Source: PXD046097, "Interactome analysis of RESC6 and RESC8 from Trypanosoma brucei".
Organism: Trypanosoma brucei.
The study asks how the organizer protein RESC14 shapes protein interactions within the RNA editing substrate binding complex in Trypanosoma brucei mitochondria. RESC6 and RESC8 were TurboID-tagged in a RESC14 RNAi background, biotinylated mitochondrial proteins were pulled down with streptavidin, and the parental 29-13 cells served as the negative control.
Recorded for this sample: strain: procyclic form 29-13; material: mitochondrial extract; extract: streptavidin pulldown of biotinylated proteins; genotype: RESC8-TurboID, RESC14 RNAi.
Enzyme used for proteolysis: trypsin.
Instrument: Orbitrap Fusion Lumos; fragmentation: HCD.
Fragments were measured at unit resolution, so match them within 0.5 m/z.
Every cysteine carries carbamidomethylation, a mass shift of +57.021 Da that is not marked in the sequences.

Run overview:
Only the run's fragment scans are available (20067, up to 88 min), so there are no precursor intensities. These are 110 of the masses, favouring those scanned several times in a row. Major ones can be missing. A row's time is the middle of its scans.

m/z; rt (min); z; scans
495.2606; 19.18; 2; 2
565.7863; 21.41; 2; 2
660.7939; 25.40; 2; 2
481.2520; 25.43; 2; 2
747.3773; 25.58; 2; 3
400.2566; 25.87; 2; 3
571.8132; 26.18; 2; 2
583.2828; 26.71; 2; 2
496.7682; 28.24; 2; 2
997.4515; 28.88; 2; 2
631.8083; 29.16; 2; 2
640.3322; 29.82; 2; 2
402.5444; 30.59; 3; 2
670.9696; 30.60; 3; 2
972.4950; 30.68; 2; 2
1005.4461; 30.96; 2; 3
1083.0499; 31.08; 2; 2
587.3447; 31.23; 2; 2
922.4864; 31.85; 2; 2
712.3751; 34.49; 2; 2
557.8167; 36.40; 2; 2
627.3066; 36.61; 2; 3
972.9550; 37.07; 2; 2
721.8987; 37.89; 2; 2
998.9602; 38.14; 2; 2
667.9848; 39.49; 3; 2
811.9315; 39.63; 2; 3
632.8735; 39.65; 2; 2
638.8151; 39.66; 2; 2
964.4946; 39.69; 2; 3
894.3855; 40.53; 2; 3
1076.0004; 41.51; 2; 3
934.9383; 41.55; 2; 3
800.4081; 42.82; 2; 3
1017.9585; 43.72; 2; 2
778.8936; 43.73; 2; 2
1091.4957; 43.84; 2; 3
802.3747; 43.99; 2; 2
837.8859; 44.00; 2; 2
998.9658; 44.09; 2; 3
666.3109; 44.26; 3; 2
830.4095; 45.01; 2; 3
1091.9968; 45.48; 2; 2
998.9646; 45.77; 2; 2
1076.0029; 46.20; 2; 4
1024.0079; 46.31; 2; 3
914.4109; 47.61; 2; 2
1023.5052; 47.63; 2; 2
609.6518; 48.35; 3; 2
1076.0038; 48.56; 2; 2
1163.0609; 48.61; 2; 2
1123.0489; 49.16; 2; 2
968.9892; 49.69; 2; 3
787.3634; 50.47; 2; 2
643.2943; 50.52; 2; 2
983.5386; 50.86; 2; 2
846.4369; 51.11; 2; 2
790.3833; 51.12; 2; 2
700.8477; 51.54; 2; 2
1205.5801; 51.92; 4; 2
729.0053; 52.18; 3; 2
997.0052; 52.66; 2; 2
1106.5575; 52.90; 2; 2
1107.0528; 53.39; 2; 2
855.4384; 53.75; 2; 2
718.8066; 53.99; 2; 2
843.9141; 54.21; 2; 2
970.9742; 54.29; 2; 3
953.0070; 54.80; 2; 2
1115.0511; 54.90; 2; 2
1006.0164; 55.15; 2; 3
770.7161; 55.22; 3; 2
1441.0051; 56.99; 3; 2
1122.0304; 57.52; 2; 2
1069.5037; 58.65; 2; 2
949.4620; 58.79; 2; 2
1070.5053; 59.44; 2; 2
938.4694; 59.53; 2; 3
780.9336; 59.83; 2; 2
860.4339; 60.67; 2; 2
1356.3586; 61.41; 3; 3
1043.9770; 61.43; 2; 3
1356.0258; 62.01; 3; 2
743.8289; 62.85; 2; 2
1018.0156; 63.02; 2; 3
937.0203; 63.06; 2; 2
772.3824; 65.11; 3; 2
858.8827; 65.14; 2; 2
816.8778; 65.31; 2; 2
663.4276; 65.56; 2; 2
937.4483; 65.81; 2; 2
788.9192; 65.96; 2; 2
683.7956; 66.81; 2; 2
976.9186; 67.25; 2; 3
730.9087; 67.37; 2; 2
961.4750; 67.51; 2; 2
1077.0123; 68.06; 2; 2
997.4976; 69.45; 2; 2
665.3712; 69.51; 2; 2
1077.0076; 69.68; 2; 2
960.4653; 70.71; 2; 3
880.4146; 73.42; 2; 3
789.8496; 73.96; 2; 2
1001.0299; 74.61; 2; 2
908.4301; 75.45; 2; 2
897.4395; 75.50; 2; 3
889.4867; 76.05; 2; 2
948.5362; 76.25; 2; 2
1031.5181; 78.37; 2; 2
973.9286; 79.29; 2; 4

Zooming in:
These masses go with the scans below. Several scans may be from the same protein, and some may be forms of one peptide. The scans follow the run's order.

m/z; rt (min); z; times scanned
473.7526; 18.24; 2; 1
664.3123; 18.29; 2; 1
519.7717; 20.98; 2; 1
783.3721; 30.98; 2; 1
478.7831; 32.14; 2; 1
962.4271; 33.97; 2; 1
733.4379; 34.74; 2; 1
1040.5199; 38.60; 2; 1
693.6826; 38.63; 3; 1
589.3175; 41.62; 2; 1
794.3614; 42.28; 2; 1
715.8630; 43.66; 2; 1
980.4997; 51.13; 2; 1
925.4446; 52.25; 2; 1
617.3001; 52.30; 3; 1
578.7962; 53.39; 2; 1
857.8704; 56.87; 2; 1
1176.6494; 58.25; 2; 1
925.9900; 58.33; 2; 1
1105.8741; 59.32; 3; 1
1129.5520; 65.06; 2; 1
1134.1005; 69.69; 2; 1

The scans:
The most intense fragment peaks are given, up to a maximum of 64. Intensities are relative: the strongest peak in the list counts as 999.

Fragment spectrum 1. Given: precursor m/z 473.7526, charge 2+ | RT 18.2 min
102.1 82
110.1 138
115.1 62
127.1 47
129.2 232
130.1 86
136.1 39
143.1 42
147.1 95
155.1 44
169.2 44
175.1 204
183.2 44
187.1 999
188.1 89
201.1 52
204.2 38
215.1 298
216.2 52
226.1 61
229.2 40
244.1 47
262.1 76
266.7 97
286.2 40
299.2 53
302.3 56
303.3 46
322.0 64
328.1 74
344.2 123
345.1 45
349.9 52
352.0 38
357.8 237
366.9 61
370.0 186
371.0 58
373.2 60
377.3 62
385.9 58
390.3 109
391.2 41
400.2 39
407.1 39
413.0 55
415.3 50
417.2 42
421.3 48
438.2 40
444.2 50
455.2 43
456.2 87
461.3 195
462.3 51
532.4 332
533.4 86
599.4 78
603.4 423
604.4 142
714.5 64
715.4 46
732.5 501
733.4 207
Assigned peaks: 175.1 y1 +R, 303.3 y2 +K, 390.3 y3 +S, 461.3 y4 +A, 532.4 y5 +A, 266.7 y5++, 603.4 y6 +A, 732.5 y7 +E, 215.1 b2 +DV, 344.2 b3 +E, 415.3 b4 +A, 286.2 y2-NH3, 373.2 y3-NH3, 714.5 y7-H2O, 357.8 y7-H2O++, 187.1 a2, 391.2 y3 isotope, 462.3 y4 isotope, 533.4 y5 isotope, 604.4 y6 isotope, 733.4 y7 isotope
Top hit: DVEAAASKR 99%
Source protein: Dihydrolipoamide acetyltransferase component of pyruvate dehydrogenase complex (Tb10.6k15.3080, Q38AK7)

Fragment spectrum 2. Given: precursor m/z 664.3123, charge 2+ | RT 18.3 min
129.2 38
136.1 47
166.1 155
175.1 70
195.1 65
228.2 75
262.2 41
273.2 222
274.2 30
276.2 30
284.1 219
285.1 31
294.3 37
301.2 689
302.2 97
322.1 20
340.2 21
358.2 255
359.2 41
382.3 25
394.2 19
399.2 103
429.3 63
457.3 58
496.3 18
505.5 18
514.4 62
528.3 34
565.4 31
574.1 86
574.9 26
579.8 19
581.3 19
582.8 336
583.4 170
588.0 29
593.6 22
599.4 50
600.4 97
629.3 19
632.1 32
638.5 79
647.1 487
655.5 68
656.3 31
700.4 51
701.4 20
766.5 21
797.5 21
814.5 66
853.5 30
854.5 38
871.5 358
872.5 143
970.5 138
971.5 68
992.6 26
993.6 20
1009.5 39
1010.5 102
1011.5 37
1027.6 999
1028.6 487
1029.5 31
Assigned peaks: 175.1 y1 +R, 262.2 y2 +S, 399.2 y3 +H, 528.3 y4 +E, 599.4 y5 +A, 700.4 y6 +T, 814.5 y7 +N, 871.5 y8 +G, 970.5 y9 +V, 1027.6 y10 +G, 582.8 y11++ +H, 301.2 b2 +YH, 358.2 b3 +G, 457.3 b4 +V, 382.3 y3-NH3, 797.5 y7-NH3, 853.5 y8-H2O, 854.5 y8-NH3, 1009.5 y10-H2O, 1010.5 y10-NH3, 574.1 y11-H2O++, 284.1 b2-NH3, 340.2 b3-H2O, 496.3 b5-H2O, 273.2 a2, 429.3 a4, 600.4 a6, 655.5 precursor-H2O++, 359.2 b3 isotope, 872.5 y8 isotope, 971.5 y9 isotope, 1011.5 y10-NH3 isotope, 1028.6 y10 isotope
Top hit: YHGVGNTAEHSR 99%
Source protein: 60S ribosomal subunit protein L31, putative (Tb09.211.3270, Q38DH8)

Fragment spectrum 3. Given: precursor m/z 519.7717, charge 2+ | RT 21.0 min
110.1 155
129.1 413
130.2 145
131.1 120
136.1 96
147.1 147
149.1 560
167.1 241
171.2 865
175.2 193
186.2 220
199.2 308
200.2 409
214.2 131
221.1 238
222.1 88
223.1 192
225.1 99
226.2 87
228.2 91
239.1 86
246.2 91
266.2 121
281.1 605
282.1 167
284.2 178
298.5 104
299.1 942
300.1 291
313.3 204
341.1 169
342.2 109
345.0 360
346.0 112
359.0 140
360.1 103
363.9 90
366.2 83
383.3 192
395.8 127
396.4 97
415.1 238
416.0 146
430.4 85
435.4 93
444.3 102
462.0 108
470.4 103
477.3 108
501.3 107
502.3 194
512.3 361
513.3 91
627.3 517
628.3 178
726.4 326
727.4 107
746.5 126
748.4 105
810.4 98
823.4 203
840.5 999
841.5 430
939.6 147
Assigned peaks: 175.2 y1 +R, 246.2 y2 +A, 383.3 y3 +H, 512.3 y4 +E, 627.3 y5 +D, 726.4 y6 +V, 363.9 y6++, 840.5 y7 +N, 939.6 y8 +V, 470.4 y8++, 199.2 b2 +VV, 313.3 b3 +N, 228.2 y2-H2O, 823.4 y7-NH3, 171.2 a2, 110.1 H immonium, 513.3 y4 isotope, 628.3 y5 isotope, 727.4 y6 isotope, 841.5 y7 isotope
Top hit: VVNVDEHAR 99%
Source protein: Fatty acyl-CoA reductase (Tb08.30K1.500, Q57TU9)

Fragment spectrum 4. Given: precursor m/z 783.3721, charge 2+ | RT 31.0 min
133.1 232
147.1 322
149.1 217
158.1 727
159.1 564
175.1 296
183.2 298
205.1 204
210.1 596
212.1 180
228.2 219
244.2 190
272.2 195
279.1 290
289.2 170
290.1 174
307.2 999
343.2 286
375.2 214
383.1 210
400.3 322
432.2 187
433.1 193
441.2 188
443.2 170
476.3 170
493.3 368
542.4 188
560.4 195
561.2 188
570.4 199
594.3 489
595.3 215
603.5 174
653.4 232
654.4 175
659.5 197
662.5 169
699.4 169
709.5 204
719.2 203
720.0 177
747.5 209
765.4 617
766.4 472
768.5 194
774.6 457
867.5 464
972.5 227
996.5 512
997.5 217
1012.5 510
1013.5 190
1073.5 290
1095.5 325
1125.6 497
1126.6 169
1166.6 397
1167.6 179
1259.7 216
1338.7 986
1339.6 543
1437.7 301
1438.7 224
Assigned peaks: 147.1 y1 +K, 307.2 y2 +C, 493.3 y3 +W, 594.3 y4 +T, 709.5 y5 +D, 766.4 y6 +G, 867.5 y7 +T, 996.5 y8 +E, 1095.5 y9 +V, 1166.6 y10 +A, 1338.7 y12 +GD, 1437.7 y13 +V, 228.2 b2 +KV, 400.3 b4 +GD, 570.4 b6 +AV, 699.4 b7 +E, 972.5 b10 +TGD, 1073.5 b11 +T, 1259.7 b12 +W, 289.2 y2-H2O, 290.1 y2-NH3, 476.3 y3-NH3, 443.2 a5, 542.4 a6, 774.6 precursor-H2O++, 595.3 y4 isotope, 997.5 y8 isotope, 1167.6 y10 isotope, 1339.6 y12 isotope, 1438.7 y13 isotope
Top hit: KVGDAVETGDTWCK 99%
Source protein: Dihydrolipoamide acetyltransferase component of pyruvate dehydrogenase complex (Tb10.6k15.3080, Q38AK7)

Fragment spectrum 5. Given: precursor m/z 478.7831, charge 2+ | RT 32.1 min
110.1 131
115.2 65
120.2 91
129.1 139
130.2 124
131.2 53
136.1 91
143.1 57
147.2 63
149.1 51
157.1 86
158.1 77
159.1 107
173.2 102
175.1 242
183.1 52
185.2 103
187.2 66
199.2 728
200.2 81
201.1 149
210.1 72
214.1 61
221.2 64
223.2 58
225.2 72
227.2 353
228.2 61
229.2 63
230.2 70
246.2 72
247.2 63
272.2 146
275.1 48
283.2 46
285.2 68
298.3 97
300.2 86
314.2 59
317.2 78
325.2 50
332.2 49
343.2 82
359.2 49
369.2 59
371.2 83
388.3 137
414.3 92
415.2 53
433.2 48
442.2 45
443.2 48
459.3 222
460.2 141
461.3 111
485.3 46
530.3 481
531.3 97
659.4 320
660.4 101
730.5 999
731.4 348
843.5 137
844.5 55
Assigned peaks: 175.1 y1 +R, 246.2 y2 +A, 317.2 y3 +A, 388.3 y4 +A, 459.3 y5 +A, 230.2 y5++, 530.3 y6 +A, 659.4 y7 +E, 730.5 y8 +A, 843.5 y9 +L, 227.2 b2 +LL, 298.3 b3 +A, 157.1 y1-H2O, 229.2 y2-NH3, 300.2 y3-NH3, 371.2 y4-NH3, 442.2 y5-NH3, 199.2 a2, 531.3 y6 isotope, 660.4 y7 isotope, 731.4 y8 isotope, 844.5 y9 isotope
Top hit: LLAEAAAAAR 99%
Source protein: Uncharacterized protein (Tb04.3I12.230, Q583F5)

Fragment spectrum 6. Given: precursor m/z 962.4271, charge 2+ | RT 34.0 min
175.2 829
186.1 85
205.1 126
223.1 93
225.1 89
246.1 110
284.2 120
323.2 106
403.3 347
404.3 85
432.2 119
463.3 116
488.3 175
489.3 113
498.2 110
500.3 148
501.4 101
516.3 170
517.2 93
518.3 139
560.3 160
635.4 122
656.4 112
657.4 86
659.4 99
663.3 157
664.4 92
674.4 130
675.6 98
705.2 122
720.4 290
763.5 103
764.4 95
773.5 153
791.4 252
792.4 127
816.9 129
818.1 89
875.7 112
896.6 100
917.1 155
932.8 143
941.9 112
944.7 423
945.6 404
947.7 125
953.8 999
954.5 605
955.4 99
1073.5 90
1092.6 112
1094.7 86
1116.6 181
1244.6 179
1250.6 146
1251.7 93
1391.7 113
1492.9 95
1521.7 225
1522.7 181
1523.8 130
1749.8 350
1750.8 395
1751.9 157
Assigned peaks: 175.2 y1 +R, 403.3 y3 +LD, 518.3 y4 +D, 674.4 y5 +R, 705.2 y12++, 816.9 y14++ +SH, 516.3 b5, 663.3 b6 +F, 720.4 b7 +G, 791.4 b8 +A, 1250.6 b12, 1521.7 b14 +RD, 1749.8 b16 +LD, 875.7 b16++, 500.3 y4-H2O, 656.4 y5-H2O, 1116.6 y9-NH3, 1244.6 y11-NH3, 1391.7 y12-NH3, 498.2 b5-H2O, 488.3 a5, 635.4 a6, 763.5 a8, 773.5 y13++ or b8-H2O, 953.8 precursor-H2O++, 404.3 y3 isotope, 792.4 b8 isotope, 1251.7 b12 isotope, 1522.7 b14 isotope, 1750.8 b16 isotope
Top hit: SGFSHFGAPCSDRDLDR 99%
Source protein: EF-hand domain-containing protein (Tb03.28C22.770, Q57WB1)

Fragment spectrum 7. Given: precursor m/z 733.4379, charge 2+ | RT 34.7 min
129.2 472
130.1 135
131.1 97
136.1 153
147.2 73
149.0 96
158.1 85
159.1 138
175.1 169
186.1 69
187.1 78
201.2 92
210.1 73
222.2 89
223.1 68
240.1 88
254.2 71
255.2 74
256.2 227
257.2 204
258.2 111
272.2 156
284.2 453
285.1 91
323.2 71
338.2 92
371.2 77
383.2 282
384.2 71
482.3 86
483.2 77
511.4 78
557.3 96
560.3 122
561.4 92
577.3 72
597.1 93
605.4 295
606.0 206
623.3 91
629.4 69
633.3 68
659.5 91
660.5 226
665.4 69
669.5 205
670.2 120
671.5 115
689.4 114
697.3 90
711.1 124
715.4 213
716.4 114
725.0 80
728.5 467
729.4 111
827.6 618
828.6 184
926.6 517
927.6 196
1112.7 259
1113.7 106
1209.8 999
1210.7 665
Assigned peaks: 175.1 y1 +R, 272.2 y2 +P, 371.2 y3 +V, 557.3 y5 +SV, 671.5 y6 +N, 728.5 y7 +G, 827.6 y8 +V, 926.6 y9 +V, 1112.7 y10 +W, 1209.8 y11 +P, 605.4 y11++, 669.5 y12++ +K, 158.1 y1-NH3, 254.2 y2-H2O, 255.2 y2-NH3, 240.1 b2-NH3, 159.1 W immonium, 729.4 y7 isotope, 828.6 y8 isotope, 927.6 y9 isotope, 1113.7 y10 isotope, 1210.7 y11 isotope
Top hit: KKPWVVGNSVVPR 99%
Source protein: Dihydrolipoamide acetyltransferase component of pyruvate dehydrogenase complex (Tb11.01.3550, Q383B2)

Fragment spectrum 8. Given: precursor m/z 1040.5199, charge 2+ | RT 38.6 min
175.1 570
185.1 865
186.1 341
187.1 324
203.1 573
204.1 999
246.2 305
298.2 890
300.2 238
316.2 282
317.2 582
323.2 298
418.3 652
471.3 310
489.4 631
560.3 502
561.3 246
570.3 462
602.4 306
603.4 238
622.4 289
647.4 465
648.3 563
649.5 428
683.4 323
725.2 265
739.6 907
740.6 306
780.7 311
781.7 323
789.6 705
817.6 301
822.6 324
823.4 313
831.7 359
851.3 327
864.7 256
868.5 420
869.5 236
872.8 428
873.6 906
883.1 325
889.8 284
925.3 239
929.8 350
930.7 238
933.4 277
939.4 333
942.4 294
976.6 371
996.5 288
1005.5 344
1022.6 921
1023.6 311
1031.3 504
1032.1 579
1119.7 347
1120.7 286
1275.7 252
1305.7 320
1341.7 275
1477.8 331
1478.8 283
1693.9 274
Assigned peaks: 204.1 y2 +GK, 317.2 y3 +I, 418.3 y4 +T, 489.4 y5 +A, 602.4 y6 +I, 868.5 y8 +EH, 1005.5 y9 +H, 1119.7 y10 +N, 560.3 y10++, 1305.7 y11 +W, 789.6 y14++ +GNT, 203.1 b2 +TT, 316.2 b3 +L, 1477.8 b13, 831.7 b15++ +IA, 300.2 y3-NH3, 185.1 b2-H2O, 298.2 b3-H2O, 942.4 b9-H2O, 175.1 a2, 739.6 y7 or b13++, 1031.3 precursor-H2O++, 869.5 y8 isotope, 1120.7 y10 isotope, 1478.8 b13 isotope
Top hit: TTLADGNTWNHEHIATIGK as its M+1 isotope 45% or TTLADGN[Deamidated]TWNHEHIATIGK 45% or TTLADGNTWN[Deamidated]HEHIATIGK 10%
Source protein: dolichyl-diphosphooligosaccharide--protein glycotransferase (Tb05.28F8.500, Q57W35)

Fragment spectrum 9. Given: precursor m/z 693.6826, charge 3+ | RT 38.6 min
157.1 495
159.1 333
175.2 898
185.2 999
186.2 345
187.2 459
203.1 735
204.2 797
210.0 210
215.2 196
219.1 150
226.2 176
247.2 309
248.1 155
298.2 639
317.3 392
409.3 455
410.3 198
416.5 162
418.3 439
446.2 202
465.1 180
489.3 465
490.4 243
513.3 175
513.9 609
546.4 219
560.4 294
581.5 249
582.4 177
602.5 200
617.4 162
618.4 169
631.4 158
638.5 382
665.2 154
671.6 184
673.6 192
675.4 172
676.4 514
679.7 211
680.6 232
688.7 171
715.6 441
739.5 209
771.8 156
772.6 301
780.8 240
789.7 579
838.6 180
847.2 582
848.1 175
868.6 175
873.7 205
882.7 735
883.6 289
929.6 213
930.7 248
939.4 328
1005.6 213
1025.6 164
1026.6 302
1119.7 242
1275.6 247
Assigned peaks: 204.2 y2 +GK, 317.3 y3 +I, 418.3 y4 +T, 489.3 y5 +A, 602.5 y6 +I, 739.5 y7 +H, 868.6 y8 +E, 1005.6 y9 +H, 1119.7 y10 +N, 560.4 y10++, 789.7 y14++, 847.2 y15++ +D, 882.7 y16++ +A, 939.4 y17++ +L, 203.1 b2 +TT, 187.2 y2-NH3, 185.2 b2-H2O, 298.2 b3-H2O, 929.6 b17-H2O++, 175.2 a2, 159.1 W immonium
Top hit: TTLADGNTWNHEHIATIGK 99%
Source protein: dolichyl-diphosphooligosaccharide--protein glycotransferase (Tb05.28F8.500, Q57W35)

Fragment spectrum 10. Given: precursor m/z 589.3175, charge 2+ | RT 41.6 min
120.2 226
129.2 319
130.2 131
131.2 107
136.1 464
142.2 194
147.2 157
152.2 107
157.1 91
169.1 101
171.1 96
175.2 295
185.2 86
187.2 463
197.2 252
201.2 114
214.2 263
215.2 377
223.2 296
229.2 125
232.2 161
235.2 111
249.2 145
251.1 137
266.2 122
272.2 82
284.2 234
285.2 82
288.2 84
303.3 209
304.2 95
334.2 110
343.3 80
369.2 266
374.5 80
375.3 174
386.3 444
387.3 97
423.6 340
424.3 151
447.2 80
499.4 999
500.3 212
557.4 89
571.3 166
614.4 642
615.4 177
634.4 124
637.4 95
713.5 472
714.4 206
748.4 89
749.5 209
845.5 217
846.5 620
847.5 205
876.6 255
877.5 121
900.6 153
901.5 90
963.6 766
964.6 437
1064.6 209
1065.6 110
Assigned peaks: 175.2 y1 +R, 386.3 y3 +PN, 499.4 y4 +L, 614.4 y5 +D, 713.5 y6 +V, 876.6 y7 +Y, 963.6 y8 +S, 1064.6 y9 +T, 215.2 b2 +LT, 157.1 y1-H2O, 272.2 y2-NH3, 369.2 y3-NH3, 197.2 b2-H2O, 284.2 b3-H2O, 447.2 b4-H2O, 187.2 a2, 136.1 Y immonium, 387.3 y3 isotope, 500.3 y4 isotope, 615.4 y5 isotope, 714.4 y6 isotope, 877.5 y7 isotope, 964.6 y8 isotope, 1065.6 y9 isotope
Top hit: LTSYVDLPNR 99%
Source protein: EF-hand domain-containing protein (Tb03.28C22.770, Q57WB1)

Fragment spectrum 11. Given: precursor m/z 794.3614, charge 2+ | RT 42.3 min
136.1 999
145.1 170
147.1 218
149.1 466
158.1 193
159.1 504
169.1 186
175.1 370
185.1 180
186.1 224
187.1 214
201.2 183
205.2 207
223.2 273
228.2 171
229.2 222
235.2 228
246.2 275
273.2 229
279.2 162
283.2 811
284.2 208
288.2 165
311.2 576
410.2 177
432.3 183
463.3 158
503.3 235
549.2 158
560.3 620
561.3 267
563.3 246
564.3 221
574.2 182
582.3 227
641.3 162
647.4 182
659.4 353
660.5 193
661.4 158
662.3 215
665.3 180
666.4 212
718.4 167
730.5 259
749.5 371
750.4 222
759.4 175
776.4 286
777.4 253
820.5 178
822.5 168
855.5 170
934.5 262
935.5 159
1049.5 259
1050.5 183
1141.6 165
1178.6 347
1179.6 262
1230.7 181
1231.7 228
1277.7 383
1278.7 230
Assigned peaks: 175.1 y1 +R, 432.3 y3 +QE, 563.3 y4 +M, 662.3 y5 +V, 749.5 y6 +S, 820.5 y7 +A, 934.5 y8 +N, 1049.5 y9 +D, 1178.6 y10 +E, 1277.7 y11 +V, 311.2 b2 +YF, 410.2 b3 +V, 158.1 y1-NH3, 283.2 a2, 935.5 y8 isotope, 1050.5 y9 isotope, 1179.6 y10 isotope, 1278.7 y11 isotope
Top hit: YFVEDNASVMQER 99%
Source protein: ATPase AAA-type core domain-containing protein (Tb11.02.0860, Q386H5)

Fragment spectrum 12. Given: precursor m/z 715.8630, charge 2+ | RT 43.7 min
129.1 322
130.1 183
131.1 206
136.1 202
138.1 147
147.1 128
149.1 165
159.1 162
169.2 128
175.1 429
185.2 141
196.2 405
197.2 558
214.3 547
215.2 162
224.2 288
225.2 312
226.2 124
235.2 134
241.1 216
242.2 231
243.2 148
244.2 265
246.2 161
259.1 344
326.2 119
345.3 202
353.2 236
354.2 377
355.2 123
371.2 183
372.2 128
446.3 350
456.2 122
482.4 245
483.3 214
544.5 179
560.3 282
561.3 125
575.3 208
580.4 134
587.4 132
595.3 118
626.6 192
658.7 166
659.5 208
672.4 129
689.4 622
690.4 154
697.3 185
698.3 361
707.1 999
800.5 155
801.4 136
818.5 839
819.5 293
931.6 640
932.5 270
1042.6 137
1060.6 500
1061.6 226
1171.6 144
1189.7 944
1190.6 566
Assigned peaks: 175.1 y1 +R, 345.3 y3 +GL, 446.3 y4 +T, 575.3 y5 +E, 689.4 y6 +N, 818.5 y7 +E, 931.6 y8 +L, 1060.6 y9 +E, 1189.7 y10 +E, 242.2 b2 +QL, 371.2 b3 +E, 672.4 y6-NH3, 800.5 y7-H2O, 1042.6 y9-H2O, 1171.6 y10-H2O, 224.2 b2-H2O, 225.2 b2-NH3, 353.2 b3-H2O, 354.2 b3-NH3, 482.4 b4-H2O, 595.3 b5-H2O, 214.3 a2, 707.1 precursor-H2O++, 355.2 b3-NH3 isotope, 690.4 y6 isotope, 819.5 y7 isotope, 932.5 y8 isotope, 1061.6 y9 isotope, 1190.6 y10 isotope
Top hit: QLEELENETGLR 99%
Source protein: Uncharacterized protein (Tb04.3I12.230, Q583F5)

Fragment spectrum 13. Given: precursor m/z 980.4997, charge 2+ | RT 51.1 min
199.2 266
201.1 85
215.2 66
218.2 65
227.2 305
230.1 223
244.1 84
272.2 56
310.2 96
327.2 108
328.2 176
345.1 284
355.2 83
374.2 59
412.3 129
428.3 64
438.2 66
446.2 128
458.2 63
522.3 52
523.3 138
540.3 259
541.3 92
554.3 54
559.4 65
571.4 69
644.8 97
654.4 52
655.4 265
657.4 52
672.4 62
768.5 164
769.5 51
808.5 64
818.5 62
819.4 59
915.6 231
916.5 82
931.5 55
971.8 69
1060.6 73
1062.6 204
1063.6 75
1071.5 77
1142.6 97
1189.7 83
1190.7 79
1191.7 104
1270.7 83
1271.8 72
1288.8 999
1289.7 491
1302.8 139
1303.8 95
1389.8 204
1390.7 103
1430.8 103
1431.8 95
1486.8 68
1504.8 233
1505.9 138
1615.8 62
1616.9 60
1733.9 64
Assigned peaks: 345.1 y3 +GLR, 446.2 y4 +T, 818.5 y7 +ENE, 931.5 y8 +L, 1060.6 y9 +E, 1189.7 y10 +E, 1302.8 y11 +L, 1430.8 y12 +Q, 201.1 b2 +AE, 272.2 b3 +A, 657.4 b6 +EKQ, 571.4 b10++, 1270.7 b11 +E, 327.2 y3-H2O, 328.2 y3-NH3, 428.3 y4-H2O, 672.4 y6-NH3, 244.1 a3, 1190.7 y10 isotope, 1271.8 b11 isotope, 1303.8 y11 isotope, 1431.8 y12 isotope
Top hit: AEAEKQLEELENETGLR as its M+1 isotope 90%
Source protein: Uncharacterized protein (Tb04.3I12.230, Q583F5)

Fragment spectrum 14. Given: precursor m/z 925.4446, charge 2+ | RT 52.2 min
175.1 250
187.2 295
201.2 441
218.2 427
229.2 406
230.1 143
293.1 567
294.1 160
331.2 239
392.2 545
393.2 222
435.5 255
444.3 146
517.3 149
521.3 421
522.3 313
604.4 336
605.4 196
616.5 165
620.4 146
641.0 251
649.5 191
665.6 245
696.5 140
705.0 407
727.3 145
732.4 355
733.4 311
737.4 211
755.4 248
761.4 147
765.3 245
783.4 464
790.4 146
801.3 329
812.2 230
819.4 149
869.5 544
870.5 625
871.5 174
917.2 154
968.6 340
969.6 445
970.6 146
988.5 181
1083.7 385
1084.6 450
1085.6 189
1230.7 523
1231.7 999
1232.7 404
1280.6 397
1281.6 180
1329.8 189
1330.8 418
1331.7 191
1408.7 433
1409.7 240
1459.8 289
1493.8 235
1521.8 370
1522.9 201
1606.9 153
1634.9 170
Assigned peaks: 175.1 y1 +R, 517.3 y5, 604.4 y6 +S, 732.4 y7 +Q, 869.5 y8 +H, 435.5 y8++, 968.6 y9 +V, 1083.7 y10 +D, 1230.7 y11 +F, 1329.8 y12 +V, 665.6 y12++, 229.2 b2 +DL, 392.2 b3 +Y, 521.3 b4 +E, 620.4 b5 +V, 201.2 a2
Top hit: DLYEVFDVHQSGGVER 99%
Source protein: EF-hand domain-containing protein (Tb03.28C22.770, Q57WB1)

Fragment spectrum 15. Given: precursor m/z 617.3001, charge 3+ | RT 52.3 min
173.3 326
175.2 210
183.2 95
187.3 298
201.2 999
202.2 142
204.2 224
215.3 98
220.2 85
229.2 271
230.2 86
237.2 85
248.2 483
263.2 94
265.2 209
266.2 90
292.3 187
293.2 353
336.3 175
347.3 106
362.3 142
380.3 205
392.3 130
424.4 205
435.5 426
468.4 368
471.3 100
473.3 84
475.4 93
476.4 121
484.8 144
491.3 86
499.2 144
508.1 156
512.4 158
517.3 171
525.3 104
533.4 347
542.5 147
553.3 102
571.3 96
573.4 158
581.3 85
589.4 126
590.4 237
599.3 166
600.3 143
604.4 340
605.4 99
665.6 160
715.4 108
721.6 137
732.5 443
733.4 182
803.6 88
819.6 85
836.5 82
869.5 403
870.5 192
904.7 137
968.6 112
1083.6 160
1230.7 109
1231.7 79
Same neutral mass as scan 14, at another charge and at about the same time. Shared peaks include scan 14's y6, y7, y8, y8++, y9, y10, y11 and y12++.
Assigned peaks: 175.2 y1 +R, 517.3 y5, 604.4 y6 +S, 732.5 y7 +Q, 869.5 y8 +H, 435.5 y8++, 968.6 y9 +V, 484.8 y9++, 1083.6 y10 +D, 542.5 y10++, 362.3 y10+++, 1230.7 y11 +F, 665.6 y12++ +V, 229.2 b2 +DL, 392.3 b3 +Y, 491.3 b8++, 533.4 y10-H2O++, 201.2 a2, 715.4 y7-NH3 or b13-H2O++, 605.4 y6 isotope, 733.4 y7 isotope, 870.5 y8 isotope, 1231.7 y11 isotope
Top hit: DLYEVFDVHQSGGVER 99%
Source protein: EF-hand domain-containing protein (Tb03.28C22.770, Q57WB1)

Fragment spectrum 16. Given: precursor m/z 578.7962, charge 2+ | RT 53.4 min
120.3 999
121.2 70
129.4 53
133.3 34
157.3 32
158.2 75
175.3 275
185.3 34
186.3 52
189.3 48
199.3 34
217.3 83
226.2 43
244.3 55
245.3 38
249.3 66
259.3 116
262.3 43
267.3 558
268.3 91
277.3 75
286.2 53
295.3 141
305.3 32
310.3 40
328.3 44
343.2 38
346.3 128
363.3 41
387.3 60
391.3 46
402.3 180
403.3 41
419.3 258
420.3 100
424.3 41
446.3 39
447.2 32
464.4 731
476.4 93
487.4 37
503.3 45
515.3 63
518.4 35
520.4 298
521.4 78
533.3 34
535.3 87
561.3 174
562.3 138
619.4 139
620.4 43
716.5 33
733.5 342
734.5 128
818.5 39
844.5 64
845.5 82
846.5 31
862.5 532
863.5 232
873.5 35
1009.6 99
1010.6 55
Assigned peaks: 175.3 y1 +R, 419.3 y3 +PF, 520.4 y4 +T, 619.4 y5 +V, 310.3 y5++, 733.5 y6 +N, 862.5 y7 +E, 1009.6 y8 +F, 295.3 b2 +FF, 424.3 b3 +E, 157.3 y1-H2O, 158.2 y1-NH3, 305.3 y2-NH3, 402.3 y3-NH3, 503.3 y4-NH3, 716.5 y6-NH3, 844.5 y7-H2O, 845.5 y7-NH3, 277.3 b2-H2O, 818.5 b7-NH3, 267.3 a2, 403.3 y3-NH3 isotope, 420.3 y3 isotope, 734.5 y6 isotope, 846.5 y7-NH3 isotope, 863.5 y7 isotope, 1010.6 y8 isotope
Top hit: FFENVTPFR 99%
Source protein: EF-hand domain-containing protein (Tb03.28C22.770, Q57WB1)

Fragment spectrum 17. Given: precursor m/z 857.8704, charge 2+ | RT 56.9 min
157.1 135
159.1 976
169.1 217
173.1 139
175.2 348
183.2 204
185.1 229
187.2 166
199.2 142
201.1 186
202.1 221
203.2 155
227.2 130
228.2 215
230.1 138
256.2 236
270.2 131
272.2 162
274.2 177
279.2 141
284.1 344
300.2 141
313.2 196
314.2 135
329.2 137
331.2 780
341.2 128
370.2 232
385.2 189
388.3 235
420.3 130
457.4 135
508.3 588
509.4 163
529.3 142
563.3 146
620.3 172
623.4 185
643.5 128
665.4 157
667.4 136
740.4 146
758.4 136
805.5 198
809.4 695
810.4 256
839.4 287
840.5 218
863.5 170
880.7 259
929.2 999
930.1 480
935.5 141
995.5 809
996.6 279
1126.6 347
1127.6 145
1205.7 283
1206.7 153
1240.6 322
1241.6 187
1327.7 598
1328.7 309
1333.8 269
Assigned peaks: 175.2 y1 +R, 508.3 y4 +GYI, 623.4 y5 +D, 809.4 y7 +GE, 995.5 y8 +W, 1126.6 y9 +M, 1240.6 y10 +N, 1327.7 y11 +S, 202.1 b2 +NS, 388.3 b3 +W, 157.1 y1-H2O, 270.2 y2-H2O, 185.1 b2-NH3, 370.2 b3-H2O, 159.1 W immonium, 509.4 y4 isotope, 810.4 y7 isotope, 996.6 y8 isotope, 1127.6 y9 isotope, 1241.6 y10 isotope, 1328.7 y11 isotope
Top hit: NSWSNMWGEDGYIR 99%
Source protein: Cysteine proteinase (P14658)

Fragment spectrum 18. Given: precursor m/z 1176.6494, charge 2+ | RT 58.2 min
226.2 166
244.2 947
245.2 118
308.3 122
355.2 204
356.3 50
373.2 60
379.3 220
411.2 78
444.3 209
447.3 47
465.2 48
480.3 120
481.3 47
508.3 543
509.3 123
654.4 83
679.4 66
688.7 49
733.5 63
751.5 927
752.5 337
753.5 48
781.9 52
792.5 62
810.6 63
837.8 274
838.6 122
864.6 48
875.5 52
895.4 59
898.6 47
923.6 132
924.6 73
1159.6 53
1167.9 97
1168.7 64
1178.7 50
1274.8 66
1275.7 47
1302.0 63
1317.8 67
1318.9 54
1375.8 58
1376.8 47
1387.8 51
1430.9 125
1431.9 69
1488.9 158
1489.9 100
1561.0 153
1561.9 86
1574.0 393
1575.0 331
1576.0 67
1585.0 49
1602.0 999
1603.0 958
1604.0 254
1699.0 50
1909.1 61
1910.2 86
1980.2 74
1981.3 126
Assigned peaks: 244.2 y2 +PK, 373.2 y3 +E, 444.3 y4 +A, 654.4 y6 +PI, 751.5 y7 +P, 864.6 y8 +L, 1561.0 y14, 837.8 y15++ +L, 465.2 b4, 679.4 b6 +VD, 792.5 b7 +L, 1159.6 b10 +PNR, 1274.8 b11 +D, 1375.8 b12 +T, 1488.9 b13 +L, 1602.0 b14 +L, 1699.0 b15 +P, 898.6 b16++ +P, 1909.1 b17 +I, 1980.2 b18 +A, 226.2 y2-H2O, 355.2 y3-H2O, 733.5 y7-H2O, 447.3 b4-H2O, 1585.0 b14-NH3, 1167.9 precursor-H2O++, 752.5 y7 isotope, 1275.7 b11 isotope, 1376.8 b12 isotope, 1489.9 b13 isotope, 1561.9 y14 isotope, 1603.0 b14 isotope, 1910.2 b17 isotope
Top hit: LTSYVDLPNRDTLLPPIAEPK 99%
Source protein: EF-hand domain-containing protein (Tb03.28C22.770, Q57WB1)

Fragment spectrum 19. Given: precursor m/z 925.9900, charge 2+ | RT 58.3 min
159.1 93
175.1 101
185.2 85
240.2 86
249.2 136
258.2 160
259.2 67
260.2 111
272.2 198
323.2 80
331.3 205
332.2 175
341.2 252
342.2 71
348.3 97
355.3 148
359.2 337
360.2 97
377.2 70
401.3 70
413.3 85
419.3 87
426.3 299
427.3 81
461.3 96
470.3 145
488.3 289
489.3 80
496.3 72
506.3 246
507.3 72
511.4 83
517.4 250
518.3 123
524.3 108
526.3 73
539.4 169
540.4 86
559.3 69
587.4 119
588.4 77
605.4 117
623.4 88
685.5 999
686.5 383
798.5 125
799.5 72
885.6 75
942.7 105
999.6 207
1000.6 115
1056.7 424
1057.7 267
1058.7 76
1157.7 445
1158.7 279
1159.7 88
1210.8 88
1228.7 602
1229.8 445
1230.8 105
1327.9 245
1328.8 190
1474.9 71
Assigned peaks: 260.2 y2 +LK, 331.3 y3 +A, 517.4 y4 +W, 588.4 y5 +A, 685.5 y6 +P, 798.5 y7 +L, 885.6 y8 +S, 942.7 y9 +G, 999.6 y10 +G, 1056.7 y11 +G, 1157.7 y12 +T, 1228.7 y13 +A, 1327.9 y14 +V, 1474.9 y15 +F, 175.1 b2 +SS, 377.2 b4 +TT, 524.3 b5 +F, 623.4 b6 +V, 1210.8 y13-H2O, 258.2 b3-H2O, 359.2 b4-H2O, 506.3 b5-H2O, 605.4 b6-H2O, 496.3 a5, 159.1 W immonium, 360.2 b4-H2O isotope, 686.5 y6 isotope, 799.5 y7 isotope, 1000.6 y10 isotope, 1057.7 y11 isotope, 1158.7 y12 isotope, 1229.8 y13 isotope, 1328.8 y14 isotope
Top hit: SSTTFVATGGGSLPAWALK 99%
Source protein: dolichyl-diphosphooligosaccharide--protein glycotransferase (Tb05.28F8.500, Q57W35)

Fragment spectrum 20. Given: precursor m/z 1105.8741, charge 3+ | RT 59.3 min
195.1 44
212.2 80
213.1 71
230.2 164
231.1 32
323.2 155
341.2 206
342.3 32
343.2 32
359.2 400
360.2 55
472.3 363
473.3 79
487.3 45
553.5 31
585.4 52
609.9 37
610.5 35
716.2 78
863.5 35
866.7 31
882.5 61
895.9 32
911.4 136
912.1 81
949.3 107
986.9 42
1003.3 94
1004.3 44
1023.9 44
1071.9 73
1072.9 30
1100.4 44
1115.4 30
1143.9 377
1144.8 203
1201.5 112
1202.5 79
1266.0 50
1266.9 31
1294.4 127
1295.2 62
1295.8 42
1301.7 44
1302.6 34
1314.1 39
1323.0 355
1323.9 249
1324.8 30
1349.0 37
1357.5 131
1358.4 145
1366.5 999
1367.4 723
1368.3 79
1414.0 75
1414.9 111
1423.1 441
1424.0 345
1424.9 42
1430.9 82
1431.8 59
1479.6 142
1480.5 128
Assigned peaks: 487.3 y4, 553.5 y9++, 609.9 y10++ +L, 1430.9 y12 +LV, 895.9 y15++ +LMD, 1003.3 y17++ +SQ, 1071.9 y18++ +H, 1115.4 y19++ +S, 1143.9 y20++ +G, 1266.0 y22++ +ED, 1294.4 y23++ +G, 1323.0 y24++ +G, 1366.5 y25++ +S, 911.4 y25+++, 1423.1 y26++ +I, 1479.6 y27++ +L, 359.2 b3 +[Acetyl]-STQ, 472.3 b4 +L, 585.4 b5 +I, 341.2 b3-H2O, 1201.5 y21++ or y10-NH3, 1357.5 y25-H2O++ or y25-NH3++, 360.2 b3 isotope, 473.3 b4 isotope, 1431.8 y12 isotope
Top hit: [Acetyl]-STQLISGGEDGSHSQLMDLVLTNCSRPQSR 90%
Source protein: EF-hand domain-containing protein (Tb03.28C22.770, Q57WB1)

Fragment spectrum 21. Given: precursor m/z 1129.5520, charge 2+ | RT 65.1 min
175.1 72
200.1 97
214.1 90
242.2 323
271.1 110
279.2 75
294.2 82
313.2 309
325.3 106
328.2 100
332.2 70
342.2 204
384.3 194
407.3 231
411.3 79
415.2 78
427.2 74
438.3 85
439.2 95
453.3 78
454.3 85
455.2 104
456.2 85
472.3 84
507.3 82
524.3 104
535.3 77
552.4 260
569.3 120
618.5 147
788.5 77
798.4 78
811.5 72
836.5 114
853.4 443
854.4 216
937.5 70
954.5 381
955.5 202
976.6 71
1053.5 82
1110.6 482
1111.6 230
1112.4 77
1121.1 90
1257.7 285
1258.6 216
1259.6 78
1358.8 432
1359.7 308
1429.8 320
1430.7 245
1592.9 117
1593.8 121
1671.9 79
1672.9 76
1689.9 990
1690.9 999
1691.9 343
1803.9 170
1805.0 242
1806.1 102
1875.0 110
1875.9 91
Assigned peaks: 175.1 y1 +R, 407.3 y3 +MT, 853.4 y7, 954.5 y8 +T, 1053.5 y9 +V, 1110.6 y10 +G, 1257.7 y11 +F, 1358.8 y12 +T, 1429.8 y13 +A, 1592.9 y14 +Y, 1689.9 y15 +P, 1803.9 y16 +N, 1875.0 y17 +A, 242.2 b2 +IQ, 313.2 b3 +A, 384.3 b4 +A, 455.2 b5 +A, 569.3 b6 +N, 937.5 y8-NH3, 1671.9 y15-H2O, 438.3 b5-NH3, 552.4 b6-NH3, 811.5 b8-H2O, 214.1 a2, 836.5 y7-NH3 or y15-H2O++, 854.4 y7 isotope, 955.5 y8 isotope, 1111.6 y10 isotope, 1258.6 y11 isotope, 1359.7 y12 isotope, 1430.7 y13 isotope, 1593.8 y14 isotope, 1690.9 y15 isotope, 1875.9 y17 isotope
Top hit: IQAAANPYATFGVTPFSDMTR 99%
Source protein: Cysteine proteinase (P14658)

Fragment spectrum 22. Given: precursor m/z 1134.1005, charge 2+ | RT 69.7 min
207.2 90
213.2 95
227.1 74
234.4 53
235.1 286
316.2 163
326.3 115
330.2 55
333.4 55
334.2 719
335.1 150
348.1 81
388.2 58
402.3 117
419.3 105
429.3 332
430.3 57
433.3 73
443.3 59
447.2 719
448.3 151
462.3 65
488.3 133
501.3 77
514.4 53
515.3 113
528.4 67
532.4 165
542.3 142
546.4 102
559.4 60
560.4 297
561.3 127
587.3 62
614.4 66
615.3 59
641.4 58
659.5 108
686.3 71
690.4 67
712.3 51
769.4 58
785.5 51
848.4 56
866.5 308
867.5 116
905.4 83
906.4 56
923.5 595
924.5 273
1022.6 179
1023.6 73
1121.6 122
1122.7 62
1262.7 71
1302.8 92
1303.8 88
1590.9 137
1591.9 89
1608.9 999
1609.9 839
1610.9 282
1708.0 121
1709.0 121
Assigned peaks: 234.4 y2 +SK, 462.3 y4 +DL, 712.3 y6 +SY, 769.4 y7 +G, 866.5 y8 +P, 923.5 y9 +G, 1022.6 y10 +V, 1121.6 y11 +V, 1608.9 y16, 1708.0 y17 +V, 235.1 b2 +SF, 334.2 b3 +V, 447.2 b4 +L, 560.4 b5 +L, 659.5 b6 +V, 330.2 y3-NH3, 848.4 y8-H2O, 905.4 y9-H2O, 1590.9 y16-H2O, 316.2 b3-H2O, 429.3 b4-H2O, 542.3 b5-H2O, 641.4 b6-H2O, 207.2 a2, 419.3 a4, 532.4 a5, 448.3 b4 isotope, 561.3 b5 isotope, 867.5 y8 isotope, 924.5 y9 isotope, 1023.6 y10 isotope, 1122.7 y11 isotope, 1591.9 y16-H2O isotope, 1609.9 y16 isotope, 1709.0 y17 isotope
Top hit: SFVLLVPSTSDVVGPGSYDLSK 99%
Source protein: Sperm-tail PG-rich repeat (Tb10.70.3380, Q38BK8)

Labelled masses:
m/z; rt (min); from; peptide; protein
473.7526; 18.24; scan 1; DVEAAASKR; Dihydrolipoamide acetyltransferase component of pyruvate dehydrogenase complex (Q38AK7)
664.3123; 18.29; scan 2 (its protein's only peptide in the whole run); YHGVGNTAEHSR; 60S ribosomal subunit protein L31, putative (Q38DH8) (rests on one peptide)
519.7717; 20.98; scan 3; VVNVDEHAR; Tb08.30K1.500
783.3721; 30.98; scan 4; KVGDAVETGDTWCK; Dihydrolipoamide acetyltransferase component of pyruvate dehydrogenase complex (Q38AK7)
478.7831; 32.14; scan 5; LLAEAAAAAR; Tb04.3I12.230
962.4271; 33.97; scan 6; SGFSHFGAPCSDRDLDR; Tb03.28C22.770
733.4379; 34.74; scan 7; KKPWVVGNSVVPR; Dihydrolipoamide acetyltransferase component of pyruvate dehydrogenase complex (Q383B2)
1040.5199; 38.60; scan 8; TTLADGNTWNHEHIATIGK as its M+1 isotope (uncertain); Tb05.28F8.500
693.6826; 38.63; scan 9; TTLADGNTWNHEHIATIGK; Tb05.28F8.500
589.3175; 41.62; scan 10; LTSYVDLPNR; Tb03.28C22.770
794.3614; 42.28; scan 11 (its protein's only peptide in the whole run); YFVEDNASVMQER; ATPase AAA-type core domain-containing protein (Q386H5) (rests on one peptide)
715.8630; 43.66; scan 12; QLEELENETGLR; Tb04.3I12.230
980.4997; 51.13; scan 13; AEAEKQLEELENETGLR as its M+1 isotope; Tb04.3I12.230
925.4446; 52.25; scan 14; DLYEVFDVHQSGGVER; Tb03.28C22.770
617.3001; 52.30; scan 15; DLYEVFDVHQSGGVER; Tb03.28C22.770
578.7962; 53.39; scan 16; FFENVTPFR; Tb03.28C22.770
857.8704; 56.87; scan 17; NSWSNMWGEDGYIR; Cysteine proteinase (P14658)
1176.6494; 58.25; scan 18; LTSYVDLPNRDTLLPPIAEPK; Tb03.28C22.770
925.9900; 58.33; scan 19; SSTTFVATGGGSLPAWALK; Tb05.28F8.500
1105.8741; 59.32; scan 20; [Acetyl]-STQLISGGEDGSHSQLMDLVLTNCSRPQSR; Tb03.28C22.770
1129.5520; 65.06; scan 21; IQAAANPYATFGVTPFSDMTR; Cysteine proteinase (P14658)
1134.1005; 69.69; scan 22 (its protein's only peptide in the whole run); SFVLLVPSTSDVVGPGSYDLSK; Sperm-tail PG-rich repeat (Q38BK8) (rests on one peptide)

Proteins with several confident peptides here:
- Scans 1 and 4: 2 peptides of Dihydrolipoamide acetyltransferase component of pyruvate dehydrogenase complex (Tb10.6k15.3080, Q38AK7). These scans cover residues 44-57 and 182-190 of its 451 residues.
- Scans 5, 12 and 13: 3 peptides of Uncharacterized protein (Tb04.3I12.230, Q583F5). These scans cover residues 169-185 and 192-201 of its 269 residues.
- Scans 6, 10, 14, 15, 16, 18 and 20: 6 peptides of EF-hand domain-containing protein (Tb03.28C22.770, Q57WB1). These scans cover residues 2-31, 45-65, 97-112 and 121-146 of its 176 residues.
- Scans 8, 9 and 19: 2 peptides of dolichyl-diphosphooligosaccharide--protein glycotransferase (Tb05.28F8.500, Q57W35). These scans cover residues 29-47 and 618-636 of its 821 residues.
- Scans 17 and 21: 2 peptides of Cysteine proteinase (P14658). These scans cover residues 74-94 and 307-320 of its 450 residues.